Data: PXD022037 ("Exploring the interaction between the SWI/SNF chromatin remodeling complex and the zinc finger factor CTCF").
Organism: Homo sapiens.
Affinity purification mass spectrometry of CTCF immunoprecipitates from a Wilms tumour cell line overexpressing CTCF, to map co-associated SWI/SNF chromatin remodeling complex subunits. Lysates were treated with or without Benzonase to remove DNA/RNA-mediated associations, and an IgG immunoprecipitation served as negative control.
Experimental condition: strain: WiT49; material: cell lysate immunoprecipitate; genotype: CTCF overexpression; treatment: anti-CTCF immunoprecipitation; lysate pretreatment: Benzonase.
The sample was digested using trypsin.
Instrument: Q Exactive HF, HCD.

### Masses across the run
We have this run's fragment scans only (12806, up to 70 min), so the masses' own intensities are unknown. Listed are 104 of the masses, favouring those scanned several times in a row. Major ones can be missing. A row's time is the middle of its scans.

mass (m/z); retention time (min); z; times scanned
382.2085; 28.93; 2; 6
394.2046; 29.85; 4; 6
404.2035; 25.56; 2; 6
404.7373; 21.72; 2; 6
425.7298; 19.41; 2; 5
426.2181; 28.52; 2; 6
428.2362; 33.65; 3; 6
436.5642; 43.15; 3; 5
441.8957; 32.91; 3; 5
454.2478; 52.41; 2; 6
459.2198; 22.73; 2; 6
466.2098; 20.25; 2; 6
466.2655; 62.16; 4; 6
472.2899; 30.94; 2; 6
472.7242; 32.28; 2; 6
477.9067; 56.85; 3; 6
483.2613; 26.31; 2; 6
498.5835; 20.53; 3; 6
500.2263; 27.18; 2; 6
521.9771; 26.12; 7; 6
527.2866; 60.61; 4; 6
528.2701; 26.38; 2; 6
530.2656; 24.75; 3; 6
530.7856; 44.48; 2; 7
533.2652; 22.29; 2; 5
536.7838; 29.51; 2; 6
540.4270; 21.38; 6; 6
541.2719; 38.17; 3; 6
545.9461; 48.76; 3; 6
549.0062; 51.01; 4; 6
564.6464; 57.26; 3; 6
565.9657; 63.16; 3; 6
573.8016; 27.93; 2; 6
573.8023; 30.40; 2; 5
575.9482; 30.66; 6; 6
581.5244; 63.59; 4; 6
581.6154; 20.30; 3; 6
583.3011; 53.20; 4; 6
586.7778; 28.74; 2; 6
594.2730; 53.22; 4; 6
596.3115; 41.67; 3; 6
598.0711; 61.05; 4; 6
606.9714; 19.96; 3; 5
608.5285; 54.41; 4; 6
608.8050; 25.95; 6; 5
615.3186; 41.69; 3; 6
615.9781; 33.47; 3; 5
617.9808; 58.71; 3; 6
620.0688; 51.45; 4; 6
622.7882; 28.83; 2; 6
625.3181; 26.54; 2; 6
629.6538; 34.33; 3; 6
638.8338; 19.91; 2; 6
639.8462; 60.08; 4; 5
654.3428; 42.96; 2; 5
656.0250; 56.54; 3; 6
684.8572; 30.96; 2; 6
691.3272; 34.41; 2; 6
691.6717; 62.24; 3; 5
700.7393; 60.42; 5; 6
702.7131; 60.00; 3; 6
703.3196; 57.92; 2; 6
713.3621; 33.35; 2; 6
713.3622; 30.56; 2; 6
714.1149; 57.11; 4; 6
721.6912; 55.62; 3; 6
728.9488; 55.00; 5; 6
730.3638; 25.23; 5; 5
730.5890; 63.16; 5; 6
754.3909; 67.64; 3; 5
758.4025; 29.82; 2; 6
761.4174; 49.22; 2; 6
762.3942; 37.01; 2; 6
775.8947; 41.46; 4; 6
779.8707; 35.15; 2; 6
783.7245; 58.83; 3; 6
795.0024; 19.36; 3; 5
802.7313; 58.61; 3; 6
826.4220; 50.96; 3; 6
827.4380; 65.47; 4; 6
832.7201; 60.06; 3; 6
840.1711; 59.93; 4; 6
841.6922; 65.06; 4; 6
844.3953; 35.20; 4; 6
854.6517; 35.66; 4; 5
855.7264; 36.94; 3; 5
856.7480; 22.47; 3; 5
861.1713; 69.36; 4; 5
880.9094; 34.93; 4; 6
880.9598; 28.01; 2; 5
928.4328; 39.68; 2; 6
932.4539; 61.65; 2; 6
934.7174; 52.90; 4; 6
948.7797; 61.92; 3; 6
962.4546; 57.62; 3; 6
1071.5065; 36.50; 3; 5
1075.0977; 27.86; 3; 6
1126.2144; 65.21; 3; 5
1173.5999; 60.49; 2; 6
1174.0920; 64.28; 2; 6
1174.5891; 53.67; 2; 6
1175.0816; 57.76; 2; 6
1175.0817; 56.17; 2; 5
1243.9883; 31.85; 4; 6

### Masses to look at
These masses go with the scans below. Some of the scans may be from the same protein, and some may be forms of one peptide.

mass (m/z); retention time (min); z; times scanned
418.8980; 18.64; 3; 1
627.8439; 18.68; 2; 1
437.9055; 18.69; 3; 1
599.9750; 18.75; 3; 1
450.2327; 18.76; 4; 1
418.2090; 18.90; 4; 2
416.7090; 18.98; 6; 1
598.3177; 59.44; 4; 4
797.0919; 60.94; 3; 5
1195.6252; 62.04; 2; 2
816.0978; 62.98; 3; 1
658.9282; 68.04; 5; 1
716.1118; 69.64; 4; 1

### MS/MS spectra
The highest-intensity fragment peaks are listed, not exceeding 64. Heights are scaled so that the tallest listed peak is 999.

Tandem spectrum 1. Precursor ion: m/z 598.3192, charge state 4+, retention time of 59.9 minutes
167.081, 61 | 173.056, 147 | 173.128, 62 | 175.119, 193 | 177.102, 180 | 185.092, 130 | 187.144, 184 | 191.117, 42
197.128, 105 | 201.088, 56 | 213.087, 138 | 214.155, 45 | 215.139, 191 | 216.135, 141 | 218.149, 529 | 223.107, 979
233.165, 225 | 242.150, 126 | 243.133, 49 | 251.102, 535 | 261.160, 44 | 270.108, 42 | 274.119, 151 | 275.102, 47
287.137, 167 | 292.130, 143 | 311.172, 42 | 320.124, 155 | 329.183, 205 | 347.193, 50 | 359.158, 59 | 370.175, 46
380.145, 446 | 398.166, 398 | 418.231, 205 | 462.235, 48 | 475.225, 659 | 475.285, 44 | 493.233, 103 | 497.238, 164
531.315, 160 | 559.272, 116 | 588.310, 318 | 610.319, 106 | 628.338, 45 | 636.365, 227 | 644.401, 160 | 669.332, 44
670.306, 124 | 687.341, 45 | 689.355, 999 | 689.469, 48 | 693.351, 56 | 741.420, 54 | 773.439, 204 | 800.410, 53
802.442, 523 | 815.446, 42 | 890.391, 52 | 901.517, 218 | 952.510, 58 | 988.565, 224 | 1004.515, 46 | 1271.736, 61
Explained peaks: 218.15 (y2 +AK); 347.19 (y3 +E); 418.23 (y4 +A); 531.32 (y5 +L); 644.40 (y6 +I); 773.44 (y7 +E); 901.52 (y8 +K); 988.57 (y9 +S); 1271.74 (y12 +PSV); 636.37 (y12(2+)); 815.45 (y15(2+) +KDD); 173.06 (b2 +N[Deamidated]G); 320.12 (b3 +F); 1004.52 (b9); 329.18 (y3-18); 800.41 (b15-18(2+)); 292.13 (a3); 359.16 (KDD internal)
Peptide: N[Deamidated]GFIQSLKDDPSVSKEILAEAK - very strong, 98%
Source protein: Immunoglobulin G-binding protein A (spa, P38507, Staphylococcus aureus), a common contaminant

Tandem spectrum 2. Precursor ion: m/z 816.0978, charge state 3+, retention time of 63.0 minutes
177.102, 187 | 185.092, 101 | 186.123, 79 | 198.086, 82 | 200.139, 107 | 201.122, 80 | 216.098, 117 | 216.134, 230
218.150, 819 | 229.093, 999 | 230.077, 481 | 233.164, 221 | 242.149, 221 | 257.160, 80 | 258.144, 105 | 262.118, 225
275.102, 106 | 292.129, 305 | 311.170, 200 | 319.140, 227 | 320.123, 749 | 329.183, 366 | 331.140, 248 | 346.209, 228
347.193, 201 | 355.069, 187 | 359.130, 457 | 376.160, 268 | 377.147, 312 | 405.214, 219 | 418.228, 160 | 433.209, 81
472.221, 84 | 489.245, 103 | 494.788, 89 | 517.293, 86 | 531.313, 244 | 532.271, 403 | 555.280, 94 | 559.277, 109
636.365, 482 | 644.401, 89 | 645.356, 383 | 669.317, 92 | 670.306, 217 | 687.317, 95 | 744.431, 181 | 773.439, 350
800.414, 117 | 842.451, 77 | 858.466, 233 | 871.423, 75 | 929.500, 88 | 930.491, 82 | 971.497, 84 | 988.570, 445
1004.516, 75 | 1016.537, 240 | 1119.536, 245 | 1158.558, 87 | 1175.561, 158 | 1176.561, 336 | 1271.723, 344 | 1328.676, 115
Relative to scan 1, this peptide measures about 56.02 Da heavier. The peaks in common include scan 1's y3, y4, y5, y6, y7, y9, y12 and y12(2+).
Explained peaks: 218.15 (y2 +AK); 347.19 (y3 +E); 418.23 (y4 +A); 531.31 (y5 +L); 644.40 (y6 +I); 773.44 (y7 +E); 988.57 (y9 +SK); 494.79 (y9(2+)); 1271.72 (y12 +PSV); 636.37 (y12(2+)); 229.09 (b2 +[Carbamidomethyl]-NG); 376.16 (b3 +F); 489.25 (b4 +I); 1175.56 (b10); 200.14 (y2-18); 201.12 (y2-17); 329.18 (y3-18); 257.16 (y5-18(2+)); 359.13 (b3-17); 472.22 (b4-17); 687.32 (b6-17); 1158.56 (b10-17); 185.09 (PS internal); 198.09 (QS-18 internal); 216.10 (QS internal); 216.13 (SK internal); 242.15 (IQ internal); 258.14 (KE internal)
Peptide: [Carbamidomethyl]-NGFIQSLKDDPSVSKEILAEAK - weak, 50%; alternatively something unlisted - weak, 50%
Source protein: Immunoglobulin G-binding protein A (spa, P38507, Staphylococcus aureus), a common contaminant, if the peptide is right

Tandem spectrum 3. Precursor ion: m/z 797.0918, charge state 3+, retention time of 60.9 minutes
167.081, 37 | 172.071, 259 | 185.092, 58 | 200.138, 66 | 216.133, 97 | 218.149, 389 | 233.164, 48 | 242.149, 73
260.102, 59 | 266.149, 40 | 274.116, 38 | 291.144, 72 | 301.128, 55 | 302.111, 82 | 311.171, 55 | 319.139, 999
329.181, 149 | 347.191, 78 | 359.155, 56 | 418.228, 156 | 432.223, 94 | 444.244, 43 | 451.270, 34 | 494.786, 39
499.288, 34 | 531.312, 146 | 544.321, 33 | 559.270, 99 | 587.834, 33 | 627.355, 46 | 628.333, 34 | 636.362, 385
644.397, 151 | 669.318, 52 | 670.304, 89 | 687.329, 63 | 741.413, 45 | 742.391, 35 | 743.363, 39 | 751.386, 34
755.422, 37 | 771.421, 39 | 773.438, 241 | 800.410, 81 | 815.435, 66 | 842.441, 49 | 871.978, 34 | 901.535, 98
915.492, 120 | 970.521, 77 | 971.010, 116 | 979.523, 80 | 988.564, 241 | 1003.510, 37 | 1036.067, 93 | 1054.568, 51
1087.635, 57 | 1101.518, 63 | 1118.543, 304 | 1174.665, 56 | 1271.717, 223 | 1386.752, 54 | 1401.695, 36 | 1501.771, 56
Relative to scan 1, the neutral mass is about 0.99 Da lighter. Recurring here: scan 1's y5, y6, y7, y8, y9, y12, y12(2+) and y15(2+). Shifted by that mass: scan 1's b3 to 319.14, b9 to 1003.51.
Explained peaks: 218.15 (y2 +AK); 347.19 (y3 +E); 418.23 (y4 +A); 531.31 (y5 +L); 644.40 (y6 +I); 773.44 (y7 +E); 901.54 (y8 +K); 451.27 (y8(2+)); 988.56 (y9 +S); 494.79 (y9(2+)); 1087.64 (y10 +V); 544.32 (y10(2+)); 1174.67 (y11 +S); 587.83 (y11(2+)); 1271.72 (y12 +P); 636.36 (y12(2+)); 1386.75 (y13 +D); 1501.77 (y14 +D); 751.39 (y14(2+)); 815.44 (y15(2+) +K); 871.98 (y16(2+) +L); 915.49 (y17(2+) +S); 979.52 (y18(2+) +Q); 1036.07 (y19(2+) +I); 172.07 (b2 +NG); 319.14 (b3 +F); 432.22 (b4 +I); 1003.51 (b9); 1118.54 (b10 +D); 1401.70 (b13 +PSV); 200.14 (y2-18); 329.18 (y3-18); 755.42 (y7-18); 627.36 (y12-18(2+)); 970.52 (y18-18(2+)); 971.01 (y18-17(2+)); 301.13 (b3-18); 302.11 (b3-17); 742.39 (b7-18); 743.36 (b7-17); 1101.52 (b10-17); 800.41 (b15-17(2+)); 291.14 (a3); 167.08 (PS-18 internal); 185.09 (PS internal); 216.13 (SK internal); 242.15 (IQ internal); 359.16 (KDD internal); 444.24 (SLKD internal); 499.29 (PSVSK internal); 628.33 (PSVSKE internal)
Peptide: NGFIQSLKDDPSVSKEILAEAK - very strong, 99%
Source protein: Immunoglobulin G-binding protein A (spa, P38507, Staphylococcus aureus), a common contaminant

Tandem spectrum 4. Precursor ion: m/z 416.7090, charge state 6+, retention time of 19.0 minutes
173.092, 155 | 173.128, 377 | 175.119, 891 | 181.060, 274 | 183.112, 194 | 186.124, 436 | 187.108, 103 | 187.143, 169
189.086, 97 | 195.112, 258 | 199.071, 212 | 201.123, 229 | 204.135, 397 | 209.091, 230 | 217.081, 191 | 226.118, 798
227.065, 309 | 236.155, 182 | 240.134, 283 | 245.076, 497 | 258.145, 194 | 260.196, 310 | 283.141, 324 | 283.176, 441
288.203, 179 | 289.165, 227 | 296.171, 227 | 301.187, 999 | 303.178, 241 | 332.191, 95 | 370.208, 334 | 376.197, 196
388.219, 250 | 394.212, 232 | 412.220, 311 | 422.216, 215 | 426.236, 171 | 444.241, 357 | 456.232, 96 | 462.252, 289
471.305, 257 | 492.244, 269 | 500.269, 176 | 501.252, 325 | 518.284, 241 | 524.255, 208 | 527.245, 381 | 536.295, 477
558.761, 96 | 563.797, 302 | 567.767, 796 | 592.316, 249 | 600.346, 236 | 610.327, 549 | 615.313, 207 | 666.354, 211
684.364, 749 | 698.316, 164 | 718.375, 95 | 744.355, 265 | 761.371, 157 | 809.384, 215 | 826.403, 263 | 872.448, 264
Explained peaks: 204.14 (y2 +GK); 301.19 (y3 +P); 600.35 (y6 +GNK); 563.80 (y11(2+)); 376.20 (y11(3+)); 245.08 (b2 +ED); 698.32 (b7); 826.40 (b8 +K); 186.12 (y2-18); 187.11 (y2-17); 283.18 (y3-18); 227.07 (b2-18); 809.38 (b8-17); 217.08 (a2); 412.22 (PGKE internal); 527.25 (PGKED internal)
Peptide: EDGNKPGKEDGNKPGKEDGNKPGK - strong, 90%
Source protein: Immunoglobulin G-binding protein A (spa, P38507, Staphylococcus aureus), a common contaminant

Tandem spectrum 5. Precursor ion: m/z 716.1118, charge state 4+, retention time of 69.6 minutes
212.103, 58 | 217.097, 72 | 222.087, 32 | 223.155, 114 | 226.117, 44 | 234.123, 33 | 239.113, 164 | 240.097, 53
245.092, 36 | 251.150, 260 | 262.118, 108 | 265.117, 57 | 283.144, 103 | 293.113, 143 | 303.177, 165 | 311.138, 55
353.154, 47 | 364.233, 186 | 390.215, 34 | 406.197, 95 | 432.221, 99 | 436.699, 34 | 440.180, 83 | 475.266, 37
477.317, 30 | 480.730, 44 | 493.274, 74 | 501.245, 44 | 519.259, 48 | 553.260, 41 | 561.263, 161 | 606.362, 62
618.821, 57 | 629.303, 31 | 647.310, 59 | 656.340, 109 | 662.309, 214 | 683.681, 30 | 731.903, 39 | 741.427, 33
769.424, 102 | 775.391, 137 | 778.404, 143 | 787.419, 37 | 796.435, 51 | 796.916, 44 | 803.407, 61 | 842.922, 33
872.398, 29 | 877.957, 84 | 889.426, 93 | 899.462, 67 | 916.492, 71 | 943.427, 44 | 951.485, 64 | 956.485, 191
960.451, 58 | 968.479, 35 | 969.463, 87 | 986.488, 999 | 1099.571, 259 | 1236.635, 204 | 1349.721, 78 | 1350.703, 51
Explained peaks: 303.18 (y2 +QR); 432.22 (y3 +E); 561.26 (y4 +E); 662.31 (y5 +T); 775.39 (y6 +L); 986.49 (y8 +PN); 1099.57 (y9 +L); 1236.64 (y10 +H); 618.82 (y10(2+)); 1349.72 (y11 +L); 731.90 (y12(2+) +I); 796.44 (y13(2+) +E); 877.96 (y14(2+) +Y); 951.49 (y15(2+) +F); 262.12 (b2 +FN); 390.22 (b3 +K); 519.26 (b4 +E); 647.31 (b5 +Q); 889.43 (b7 +QN); 960.45 (b8 +A); 480.73 (b8(2+)); 968.48 (y8-18); 969.46 (y8-17); 787.42 (y13-18(2+)); 245.09 (b2-17); 501.25 (b4-18); 629.30 (b5-18); 872.40 (b7-17); 436.70 (b7-17(2+)); 943.43 (b8-17); 234.12 (a2); 212.10 (PN internal); 223.16 (LH-28 internal); 251.15 (LH internal); 265.12 (YE-28 internal); 283.14 (FY-28 internal); 293.11 (YE internal); 311.14 (FY internal); 364.23 (ILH internal); 406.20 (YEI internal); 440.18 (FYE internal); 477.32 (ILHL internal); 493.27 (EILH internal)
Peptide: FNKEQQNAFYEILHLPNLTEEQR - very strong, 99%
Source protein: Immunoglobulin G-binding protein A (spa, P38507, Staphylococcus aureus), a common contaminant

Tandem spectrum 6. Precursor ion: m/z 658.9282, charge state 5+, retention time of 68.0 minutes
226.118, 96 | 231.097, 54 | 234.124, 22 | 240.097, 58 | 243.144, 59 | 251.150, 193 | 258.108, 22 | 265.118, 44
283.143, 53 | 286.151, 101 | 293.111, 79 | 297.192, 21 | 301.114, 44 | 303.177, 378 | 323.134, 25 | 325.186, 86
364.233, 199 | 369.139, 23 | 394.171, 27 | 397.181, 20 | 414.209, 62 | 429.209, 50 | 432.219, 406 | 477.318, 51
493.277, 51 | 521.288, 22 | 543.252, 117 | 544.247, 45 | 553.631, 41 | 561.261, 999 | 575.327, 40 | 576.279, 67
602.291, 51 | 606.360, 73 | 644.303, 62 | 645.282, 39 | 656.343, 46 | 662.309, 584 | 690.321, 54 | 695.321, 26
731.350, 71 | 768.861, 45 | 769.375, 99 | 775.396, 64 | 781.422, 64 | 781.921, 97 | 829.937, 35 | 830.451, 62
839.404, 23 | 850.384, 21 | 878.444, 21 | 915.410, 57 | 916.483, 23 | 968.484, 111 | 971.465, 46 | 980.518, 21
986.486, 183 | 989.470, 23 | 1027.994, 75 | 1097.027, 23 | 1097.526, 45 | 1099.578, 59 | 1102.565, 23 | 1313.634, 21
Compared with scan 5, this peptide measures about 429.19 Da heavier. The peaks in common include scan 5's y2, y3, y4, y5, y6, y8 and y9. Moved by the same mass, divided by the ion's charge: scan 5's b8(2+) to 695.32 (b12(2+) here).
Explained peaks: 303.18 (y2 +QR); 432.22 (y3 +E); 561.26 (y4 +E); 662.31 (y5 +T); 775.40 (y6 +L); 986.49 (y8 +PN); 1099.58 (y9 +L); 301.11 (b3 +ADN); 429.21 (b4 +K); 576.28 (b5 +F); 690.32 (b6 +N); 602.29 (b10(2+)); 695.32 (b12(2+) +N[Deamidated]A); 768.86 (b13(2+) +F); 850.38 (b14(2+) +Y); 1027.99 (b17(2+) +EIL); 731.35 (b18(3+) +H); 839.40 (b21(3+) +LPN); 286.15 (y2-17); 414.21 (y3-18); 543.25 (y4-18); 644.30 (y5-18); 645.28 (y5-17); 968.48 (y8-18); 231.10 (TE internal); 240.10 (EQ-18 internal); 243.14 (NK internal); 251.15 (LH internal); 258.11 (EQ internal); 265.12 (YE-28 internal); 293.11 (YE internal); 325.19 (LPN internal); 364.23 (ILH internal); 477.32 (ILHL internal); 493.28 (EILH internal)
Peptide: ADNKFNKEQQN[Deamidated]AFYEILHLPNLTEEQR - strong, 90%
Source protein: Immunoglobulin G-binding protein A (spa, P38507, Staphylococcus aureus), a common contaminant

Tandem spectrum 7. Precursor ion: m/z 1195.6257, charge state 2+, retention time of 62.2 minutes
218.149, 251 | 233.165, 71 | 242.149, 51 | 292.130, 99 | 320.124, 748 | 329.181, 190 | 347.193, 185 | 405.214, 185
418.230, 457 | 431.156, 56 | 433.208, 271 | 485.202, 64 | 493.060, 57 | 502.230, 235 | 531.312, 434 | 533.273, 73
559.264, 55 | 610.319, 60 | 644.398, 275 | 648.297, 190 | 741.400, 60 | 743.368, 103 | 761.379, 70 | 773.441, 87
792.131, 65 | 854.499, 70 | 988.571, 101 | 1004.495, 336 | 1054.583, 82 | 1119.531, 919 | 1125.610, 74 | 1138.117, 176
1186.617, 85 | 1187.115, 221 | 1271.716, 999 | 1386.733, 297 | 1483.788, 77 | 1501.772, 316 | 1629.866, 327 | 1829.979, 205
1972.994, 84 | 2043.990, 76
The same neutral mass as scan 1, at another charge, but 2 min later. Shared peaks include that scan's y2, y3, y4, y5, y6, y7, y9 and y12.
Explained peaks: 218.15 (y2 +AK); 347.19 (y3 +E); 418.23 (y4 +A); 531.31 (y5 +L); 644.40 (y6 +I); 773.44 (y7 +E); 988.57 (y9 +SK); 1271.72 (y12 +PSV); 1386.73 (y13 +D); 1501.77 (y14 +D); 1629.87 (y15 +K); 1829.98 (y17 +SL); 1138.12 (y21(2+)); 320.12 (b3 +N[Deamidated]GF); 433.21 (b4 +I); 648.30 (b6 +QS); 761.38 (b7 +L); 1004.50 (b9 +KD); 1119.53 (b10 +D); 329.18 (y3-18); 743.37 (b7-18); 292.13 (a3); 405.21 (a4); 1186.62 (precursor-18(2+)); 1187.12 (precursor-17(2+)); 242.15 (IQ internal)
Peptide: N[Deamidated]GFIQSLKDDPSVSKEILAEAK - very strong, 99%
Source protein: Immunoglobulin G-binding protein A (spa, P38507, Staphylococcus aureus), a common contaminant

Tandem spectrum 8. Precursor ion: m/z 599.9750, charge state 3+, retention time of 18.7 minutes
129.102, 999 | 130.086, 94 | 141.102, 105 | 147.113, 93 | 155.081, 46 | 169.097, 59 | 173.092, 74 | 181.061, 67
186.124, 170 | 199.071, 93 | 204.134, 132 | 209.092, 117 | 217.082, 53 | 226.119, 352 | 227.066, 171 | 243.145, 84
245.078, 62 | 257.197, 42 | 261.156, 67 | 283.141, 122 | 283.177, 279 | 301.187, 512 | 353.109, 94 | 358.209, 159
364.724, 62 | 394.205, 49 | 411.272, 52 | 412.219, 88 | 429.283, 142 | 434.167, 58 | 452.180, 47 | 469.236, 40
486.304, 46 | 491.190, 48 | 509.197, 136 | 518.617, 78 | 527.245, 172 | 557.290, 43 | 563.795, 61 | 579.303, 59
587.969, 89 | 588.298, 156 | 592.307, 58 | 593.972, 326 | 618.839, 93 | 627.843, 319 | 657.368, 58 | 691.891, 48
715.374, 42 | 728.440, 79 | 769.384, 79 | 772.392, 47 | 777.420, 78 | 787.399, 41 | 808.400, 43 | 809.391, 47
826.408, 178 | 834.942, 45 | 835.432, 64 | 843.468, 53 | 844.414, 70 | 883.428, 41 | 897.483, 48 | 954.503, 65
Explained peaks: none made
Peptide: no peptide assigned

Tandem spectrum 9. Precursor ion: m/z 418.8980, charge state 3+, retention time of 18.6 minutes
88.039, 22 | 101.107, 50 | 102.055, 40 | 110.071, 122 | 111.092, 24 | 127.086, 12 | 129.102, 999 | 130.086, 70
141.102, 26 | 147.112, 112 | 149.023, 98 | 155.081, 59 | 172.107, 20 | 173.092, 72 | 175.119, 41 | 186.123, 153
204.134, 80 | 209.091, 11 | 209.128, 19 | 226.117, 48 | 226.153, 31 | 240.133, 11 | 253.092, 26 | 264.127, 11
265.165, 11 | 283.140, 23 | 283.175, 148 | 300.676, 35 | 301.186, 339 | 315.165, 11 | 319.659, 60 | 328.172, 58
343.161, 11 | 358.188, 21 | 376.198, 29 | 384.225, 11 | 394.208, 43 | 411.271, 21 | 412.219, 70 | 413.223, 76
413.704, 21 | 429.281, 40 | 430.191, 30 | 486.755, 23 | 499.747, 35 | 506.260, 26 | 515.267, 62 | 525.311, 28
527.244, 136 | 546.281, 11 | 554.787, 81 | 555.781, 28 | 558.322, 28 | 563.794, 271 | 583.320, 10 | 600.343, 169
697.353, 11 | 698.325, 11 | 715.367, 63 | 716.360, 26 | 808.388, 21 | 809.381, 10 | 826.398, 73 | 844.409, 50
Relative to scan 4, the neutral mass is about 1240.54 Da lighter. Recurring here: that scan's y2, y3, y6, y11(2+) and y11(3+).
Explained peaks: 147.11 (y1 +K); 204.13 (y2 +G); 301.19 (y3 +P); 429.28 (y4 +K); 600.34 (y6 +GN); 300.68 (y6(2+)); 715.37 (y7 +D); 358.19 (y7(2+)); 844.41 (y8 +E); 486.76 (y9(2+) +K); 515.27 (y10(2+) +G); 563.79 (y11(2+) +P); 376.20 (y11(3+)); 226.15 (b2 +KP); 283.18 (b3 +G); 411.27 (b4 +K); 328.17 (b6(2+) +ED); 826.40 (b8 +GN); 413.70 (b8(2+)); 554.79 (b11(2+) +KPG); 129.10 (y1-18); 130.09 (y1-17); 186.12 (y2-18); 583.32 (y6-17); 697.35 (y7-18); 506.26 (y10-18(2+)); 209.13 (b2-17); 265.17 (b3-18); 319.66 (b6-17(2+)); 808.39 (b8-18); 809.38 (b8-17); 546.28 (b11-17(2+)); 101.11 (a1); 413.22 (precursor-17(3+)); 127.09 (PG-28 internal); 155.08 (PG internal); 315.17 (GKE internal); 412.22 (PGKE internal); 430.19 (GKED internal); 527.24 (PGKED internal); 88.04 (imm(D)); 102.06 (imm(E))
Peptide: KPGKEDGNKPGK - very strong, 99%
Source protein: Immunoglobulin G-binding protein A (spa, P38507, Staphylococcus aureus), a common contaminant

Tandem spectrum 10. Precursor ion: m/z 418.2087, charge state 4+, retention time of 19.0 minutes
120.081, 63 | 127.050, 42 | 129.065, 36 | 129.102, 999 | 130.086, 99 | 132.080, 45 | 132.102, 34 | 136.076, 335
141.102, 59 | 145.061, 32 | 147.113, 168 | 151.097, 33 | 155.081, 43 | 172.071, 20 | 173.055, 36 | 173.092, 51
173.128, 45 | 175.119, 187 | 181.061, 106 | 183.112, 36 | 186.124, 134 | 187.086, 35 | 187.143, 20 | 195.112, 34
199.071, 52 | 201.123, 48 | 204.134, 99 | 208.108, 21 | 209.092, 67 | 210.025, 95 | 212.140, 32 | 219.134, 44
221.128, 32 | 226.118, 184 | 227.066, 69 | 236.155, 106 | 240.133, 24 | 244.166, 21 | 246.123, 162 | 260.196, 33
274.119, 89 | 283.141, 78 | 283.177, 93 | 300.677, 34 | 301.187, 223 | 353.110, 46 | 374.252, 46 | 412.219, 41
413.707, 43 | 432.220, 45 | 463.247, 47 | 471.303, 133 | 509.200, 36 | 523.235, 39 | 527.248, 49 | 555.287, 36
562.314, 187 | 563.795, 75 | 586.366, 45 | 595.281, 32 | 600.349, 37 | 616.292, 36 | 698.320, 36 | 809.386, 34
Compared with scan 9, this peptide measures about 415.13 Da heavier. The peaks in common include scan 9's y1, y2, y3, y6, y6(2+) and y11(2+).
Explained peaks: 147.11 (y1 +K); 204.13 (y2 +G); 301.19 (y3 +P); 151.10 (y3(2+)); 600.35 (y6 +GNK); 300.68 (y6(2+)); 563.80 (y11(2+)); 413.71 (b8(2+)); 129.10 (y1-18); 130.09 (y1-17); 186.12 (y2-18); 283.18 (y3-18); 555.29 (y11-17(2+)); 227.07 (b2-18); 809.39 (b8-17)
Peptide: EDGNKPGKEDGNKPGK - strong, 90%
Source protein: Immunoglobulin G-binding protein A (spa, P38507, Staphylococcus aureus), a common contaminant

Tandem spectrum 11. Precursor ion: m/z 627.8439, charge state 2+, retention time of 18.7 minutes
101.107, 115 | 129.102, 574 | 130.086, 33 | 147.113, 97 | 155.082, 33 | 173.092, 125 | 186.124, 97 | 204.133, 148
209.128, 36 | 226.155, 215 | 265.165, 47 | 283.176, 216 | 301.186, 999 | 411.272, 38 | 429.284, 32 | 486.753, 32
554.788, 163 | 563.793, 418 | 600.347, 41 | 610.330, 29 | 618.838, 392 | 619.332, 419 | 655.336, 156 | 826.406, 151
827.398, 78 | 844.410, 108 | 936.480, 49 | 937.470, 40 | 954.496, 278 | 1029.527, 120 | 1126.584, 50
Same neutral mass as scan 9, at another charge and at about the same time. Recurring here: scan 9's y1, y2, y3, y4, y6, y8, y9(2+) and y11(2+).
Explained peaks: 147.11 (y1 +K); 204.13 (y2 +G); 301.19 (y3 +P); 429.28 (y4 +K); 600.35 (y6 +GN); 844.41 (y8 +ED); 486.75 (y9(2+) +K); 1029.53 (y10 +G); 1126.58 (y11 +P); 563.79 (y11(2+)); 226.16 (b2 +KP); 283.18 (b3 +G); 411.27 (b4 +K); 655.34 (b6 +ED); 826.41 (b8 +GN); 954.50 (b9 +K); 554.79 (b11(2+) +PG); 129.10 (y1-18); 130.09 (y1-17); 186.12 (y2-18); 827.40 (y8-17); 209.13 (b2-17); 265.17 (b3-18); 936.48 (b9-18); 937.47 (b9-17); 101.11 (a1); 618.84 (precursor-18(2+)); 619.33 (precursor-17(2+)); 155.08 (PG internal)
Peptide: KPGKEDGNKPGK - very strong, 99%
Source protein: Immunoglobulin G-binding protein A (spa, P38507, Staphylococcus aureus), a common contaminant

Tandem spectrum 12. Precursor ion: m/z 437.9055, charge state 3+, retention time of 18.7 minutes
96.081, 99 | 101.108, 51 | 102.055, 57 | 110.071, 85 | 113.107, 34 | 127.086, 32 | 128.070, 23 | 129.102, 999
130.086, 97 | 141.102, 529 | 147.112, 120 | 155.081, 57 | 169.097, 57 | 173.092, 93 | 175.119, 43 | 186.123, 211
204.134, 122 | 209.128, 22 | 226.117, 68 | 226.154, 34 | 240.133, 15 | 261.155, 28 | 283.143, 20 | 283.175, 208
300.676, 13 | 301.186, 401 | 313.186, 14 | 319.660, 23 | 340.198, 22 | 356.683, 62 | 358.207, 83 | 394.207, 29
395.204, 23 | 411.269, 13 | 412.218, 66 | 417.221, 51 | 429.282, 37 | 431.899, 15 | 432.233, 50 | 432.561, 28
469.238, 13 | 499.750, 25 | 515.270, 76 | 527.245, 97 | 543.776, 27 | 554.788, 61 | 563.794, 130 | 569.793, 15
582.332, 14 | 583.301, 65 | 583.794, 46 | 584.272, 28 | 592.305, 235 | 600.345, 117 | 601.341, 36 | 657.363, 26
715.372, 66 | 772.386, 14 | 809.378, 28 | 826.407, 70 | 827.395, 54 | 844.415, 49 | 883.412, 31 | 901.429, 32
Explained peaks: 147.11 (y1 +K); 204.13 (y2 +G); 301.19 (y3 +P); 429.28 (y4 +K); 600.35 (y6 +GN); 300.68 (y6(2+)); 715.37 (y7 +D); 844.42 (y8 +E); 515.27 (y10(2+) +GK); 563.79 (y11(2+) +P); 283.18 (b2 +K[Carbamidomethyl]P); 340.20 (b3 +G); 356.68 (b6(2+) +KED); 554.79 (b10(2+)); 583.30 (b11(2+) +G); 129.10 (y1-18); 130.09 (y1-17); 186.12 (y2-18); 411.27 (y4-18); 826.41 (y8-18); 827.40 (y8-17); 431.90 (precursor-18(3+)); 432.23 (precursor-17(3+)); 412.22 (PGKE internal); 527.25 (PGKED internal); 101.11 (imm(K)); 102.06 (imm(E))
Peptide: K[Carbamidomethyl]PGKEDGNKPGK - very weak, 30%; alternatively [Carbamidomethyl]-KPGKEDGNKPGK - very weak, 20%; alternatively KPGK[Carbamidomethyl]EDGNKPGK - very weak, 20%; alternatively something unlisted - very weak, 30%
Source protein: Immunoglobulin G-binding protein A (spa, P38507, Staphylococcus aureus), a common contaminant, if the peptide is right

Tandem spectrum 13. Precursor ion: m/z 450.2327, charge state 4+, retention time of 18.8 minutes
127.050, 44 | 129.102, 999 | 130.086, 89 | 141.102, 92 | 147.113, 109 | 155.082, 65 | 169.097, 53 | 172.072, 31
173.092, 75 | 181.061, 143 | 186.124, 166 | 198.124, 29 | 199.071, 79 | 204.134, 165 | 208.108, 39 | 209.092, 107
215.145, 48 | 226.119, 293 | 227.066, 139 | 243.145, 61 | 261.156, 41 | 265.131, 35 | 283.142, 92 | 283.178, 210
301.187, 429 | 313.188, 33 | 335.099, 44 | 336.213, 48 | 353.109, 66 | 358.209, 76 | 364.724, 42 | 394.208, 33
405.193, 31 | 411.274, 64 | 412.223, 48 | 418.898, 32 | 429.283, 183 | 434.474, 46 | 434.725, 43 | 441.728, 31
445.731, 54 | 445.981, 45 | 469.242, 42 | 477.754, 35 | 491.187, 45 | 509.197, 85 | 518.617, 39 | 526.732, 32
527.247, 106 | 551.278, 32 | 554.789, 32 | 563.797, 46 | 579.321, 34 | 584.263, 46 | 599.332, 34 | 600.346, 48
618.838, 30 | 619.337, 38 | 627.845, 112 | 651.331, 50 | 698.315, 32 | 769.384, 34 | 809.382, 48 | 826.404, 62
Relative to scan 11, this peptide measures about 543.23 Da heavier. The peaks in common include that scan's y1, y2, y3, y4, y6 and y11(2+). Shifted by that mass: that scan's b2 to 769.38 (b6 here), b3 to 826.40 (b7 here).
Explained peaks: 147.11 (y1 +K); 204.13 (y2 +G); 301.19 (y3 +P); 429.28 (y4 +K); 215.15 (y4(2+)); 600.35 (y6 +GN); 563.80 (y11(2+)); 627.85 (y12(2+) +K); 418.90 (y12(3+)); 769.38 (b6); 826.40 (b7 +G); 477.75 (b8(2+) +K); 551.28 (b15(3+)); 129.10 (y1-18); 130.09 (y1-17); 186.12 (y2-18); 283.18 (y3-18); 411.27 (y4-18); 554.79 (y11-18(2+)); 618.84 (y12-18(2+)); 619.34 (y12-17(2+)); 809.38 (b7-17); 405.19 (b7-17(2+)); 469.24 (b8-17(2+)); 445.73 (precursor-18(4+)); 445.98 (precursor-17(4+)); 527.25 (PGKED internal); 584.26 (PGKEDG internal)
Peptide: [Carbamidomethyl]-EDNKKPGKEDGNKPGK - weak, 55%; alternatively EDNK[Carbamidomethyl]KPGKEDGNKPGK - very weak, 15%; alternatively something unlisted - very weak, 30%
Source protein: Immunoglobulin G-binding protein A (spa, P38507, Staphylococcus aureus), a common contaminant, if the peptide is right

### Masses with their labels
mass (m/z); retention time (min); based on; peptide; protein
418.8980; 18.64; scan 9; KPGKEDGNKPGK; spa of Staphylococcus aureus, a contaminant
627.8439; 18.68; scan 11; KPGKEDGNKPGK; spa of Staphylococcus aureus, a contaminant
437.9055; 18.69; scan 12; K[Carbamidomethyl]PGKEDGNKPGK (only a guess); spa of Staphylococcus aureus, a contaminant, if the peptide is right
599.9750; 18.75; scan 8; unknown; -
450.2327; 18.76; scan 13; [Carbamidomethyl]-EDNKKPGKEDGNKPGK (uncertain); spa of Staphylococcus aureus, a contaminant, if the peptide is right
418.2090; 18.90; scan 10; EDGNKPGKEDGNKPGK; spa of Staphylococcus aureus, a contaminant
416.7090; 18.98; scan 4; EDGNKPGKEDGNKPGKEDGNKPGK; spa of Staphylococcus aureus, a contaminant
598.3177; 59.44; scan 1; N[Deamidated]GFIQSLKDDPSVSKEILAEAK; spa of Staphylococcus aureus, a contaminant
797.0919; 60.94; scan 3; NGFIQSLKDDPSVSKEILAEAK; spa of Staphylococcus aureus, a contaminant
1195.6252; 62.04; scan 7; N[Deamidated]GFIQSLKDDPSVSKEILAEAK; spa of Staphylococcus aureus, a contaminant
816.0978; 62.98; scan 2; [Carbamidomethyl]-NGFIQSLKDDPSVSKEILAEAK (uncertain); spa of Staphylococcus aureus, a contaminant, if the peptide is right
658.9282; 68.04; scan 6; ADNKFNKEQQN[Deamidated]AFYEILHLPNLTEEQR; spa of Staphylococcus aureus, a contaminant
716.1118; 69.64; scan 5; FNKEQQNAFYEILHLPNLTEEQR; spa of Staphylococcus aureus, a contaminant

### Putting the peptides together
- Scans 1, 3, 4, 5, 6, 7, 9, 10 and 11: 6 peptides of Immunoglobulin G-binding protein A (spa, P38507, Staphylococcus aureus), a common contaminant. These scans cover residues 270-318, 333-352 and 377-400 of its 508 residues. Scans 2, 12 and 13 may belong here too.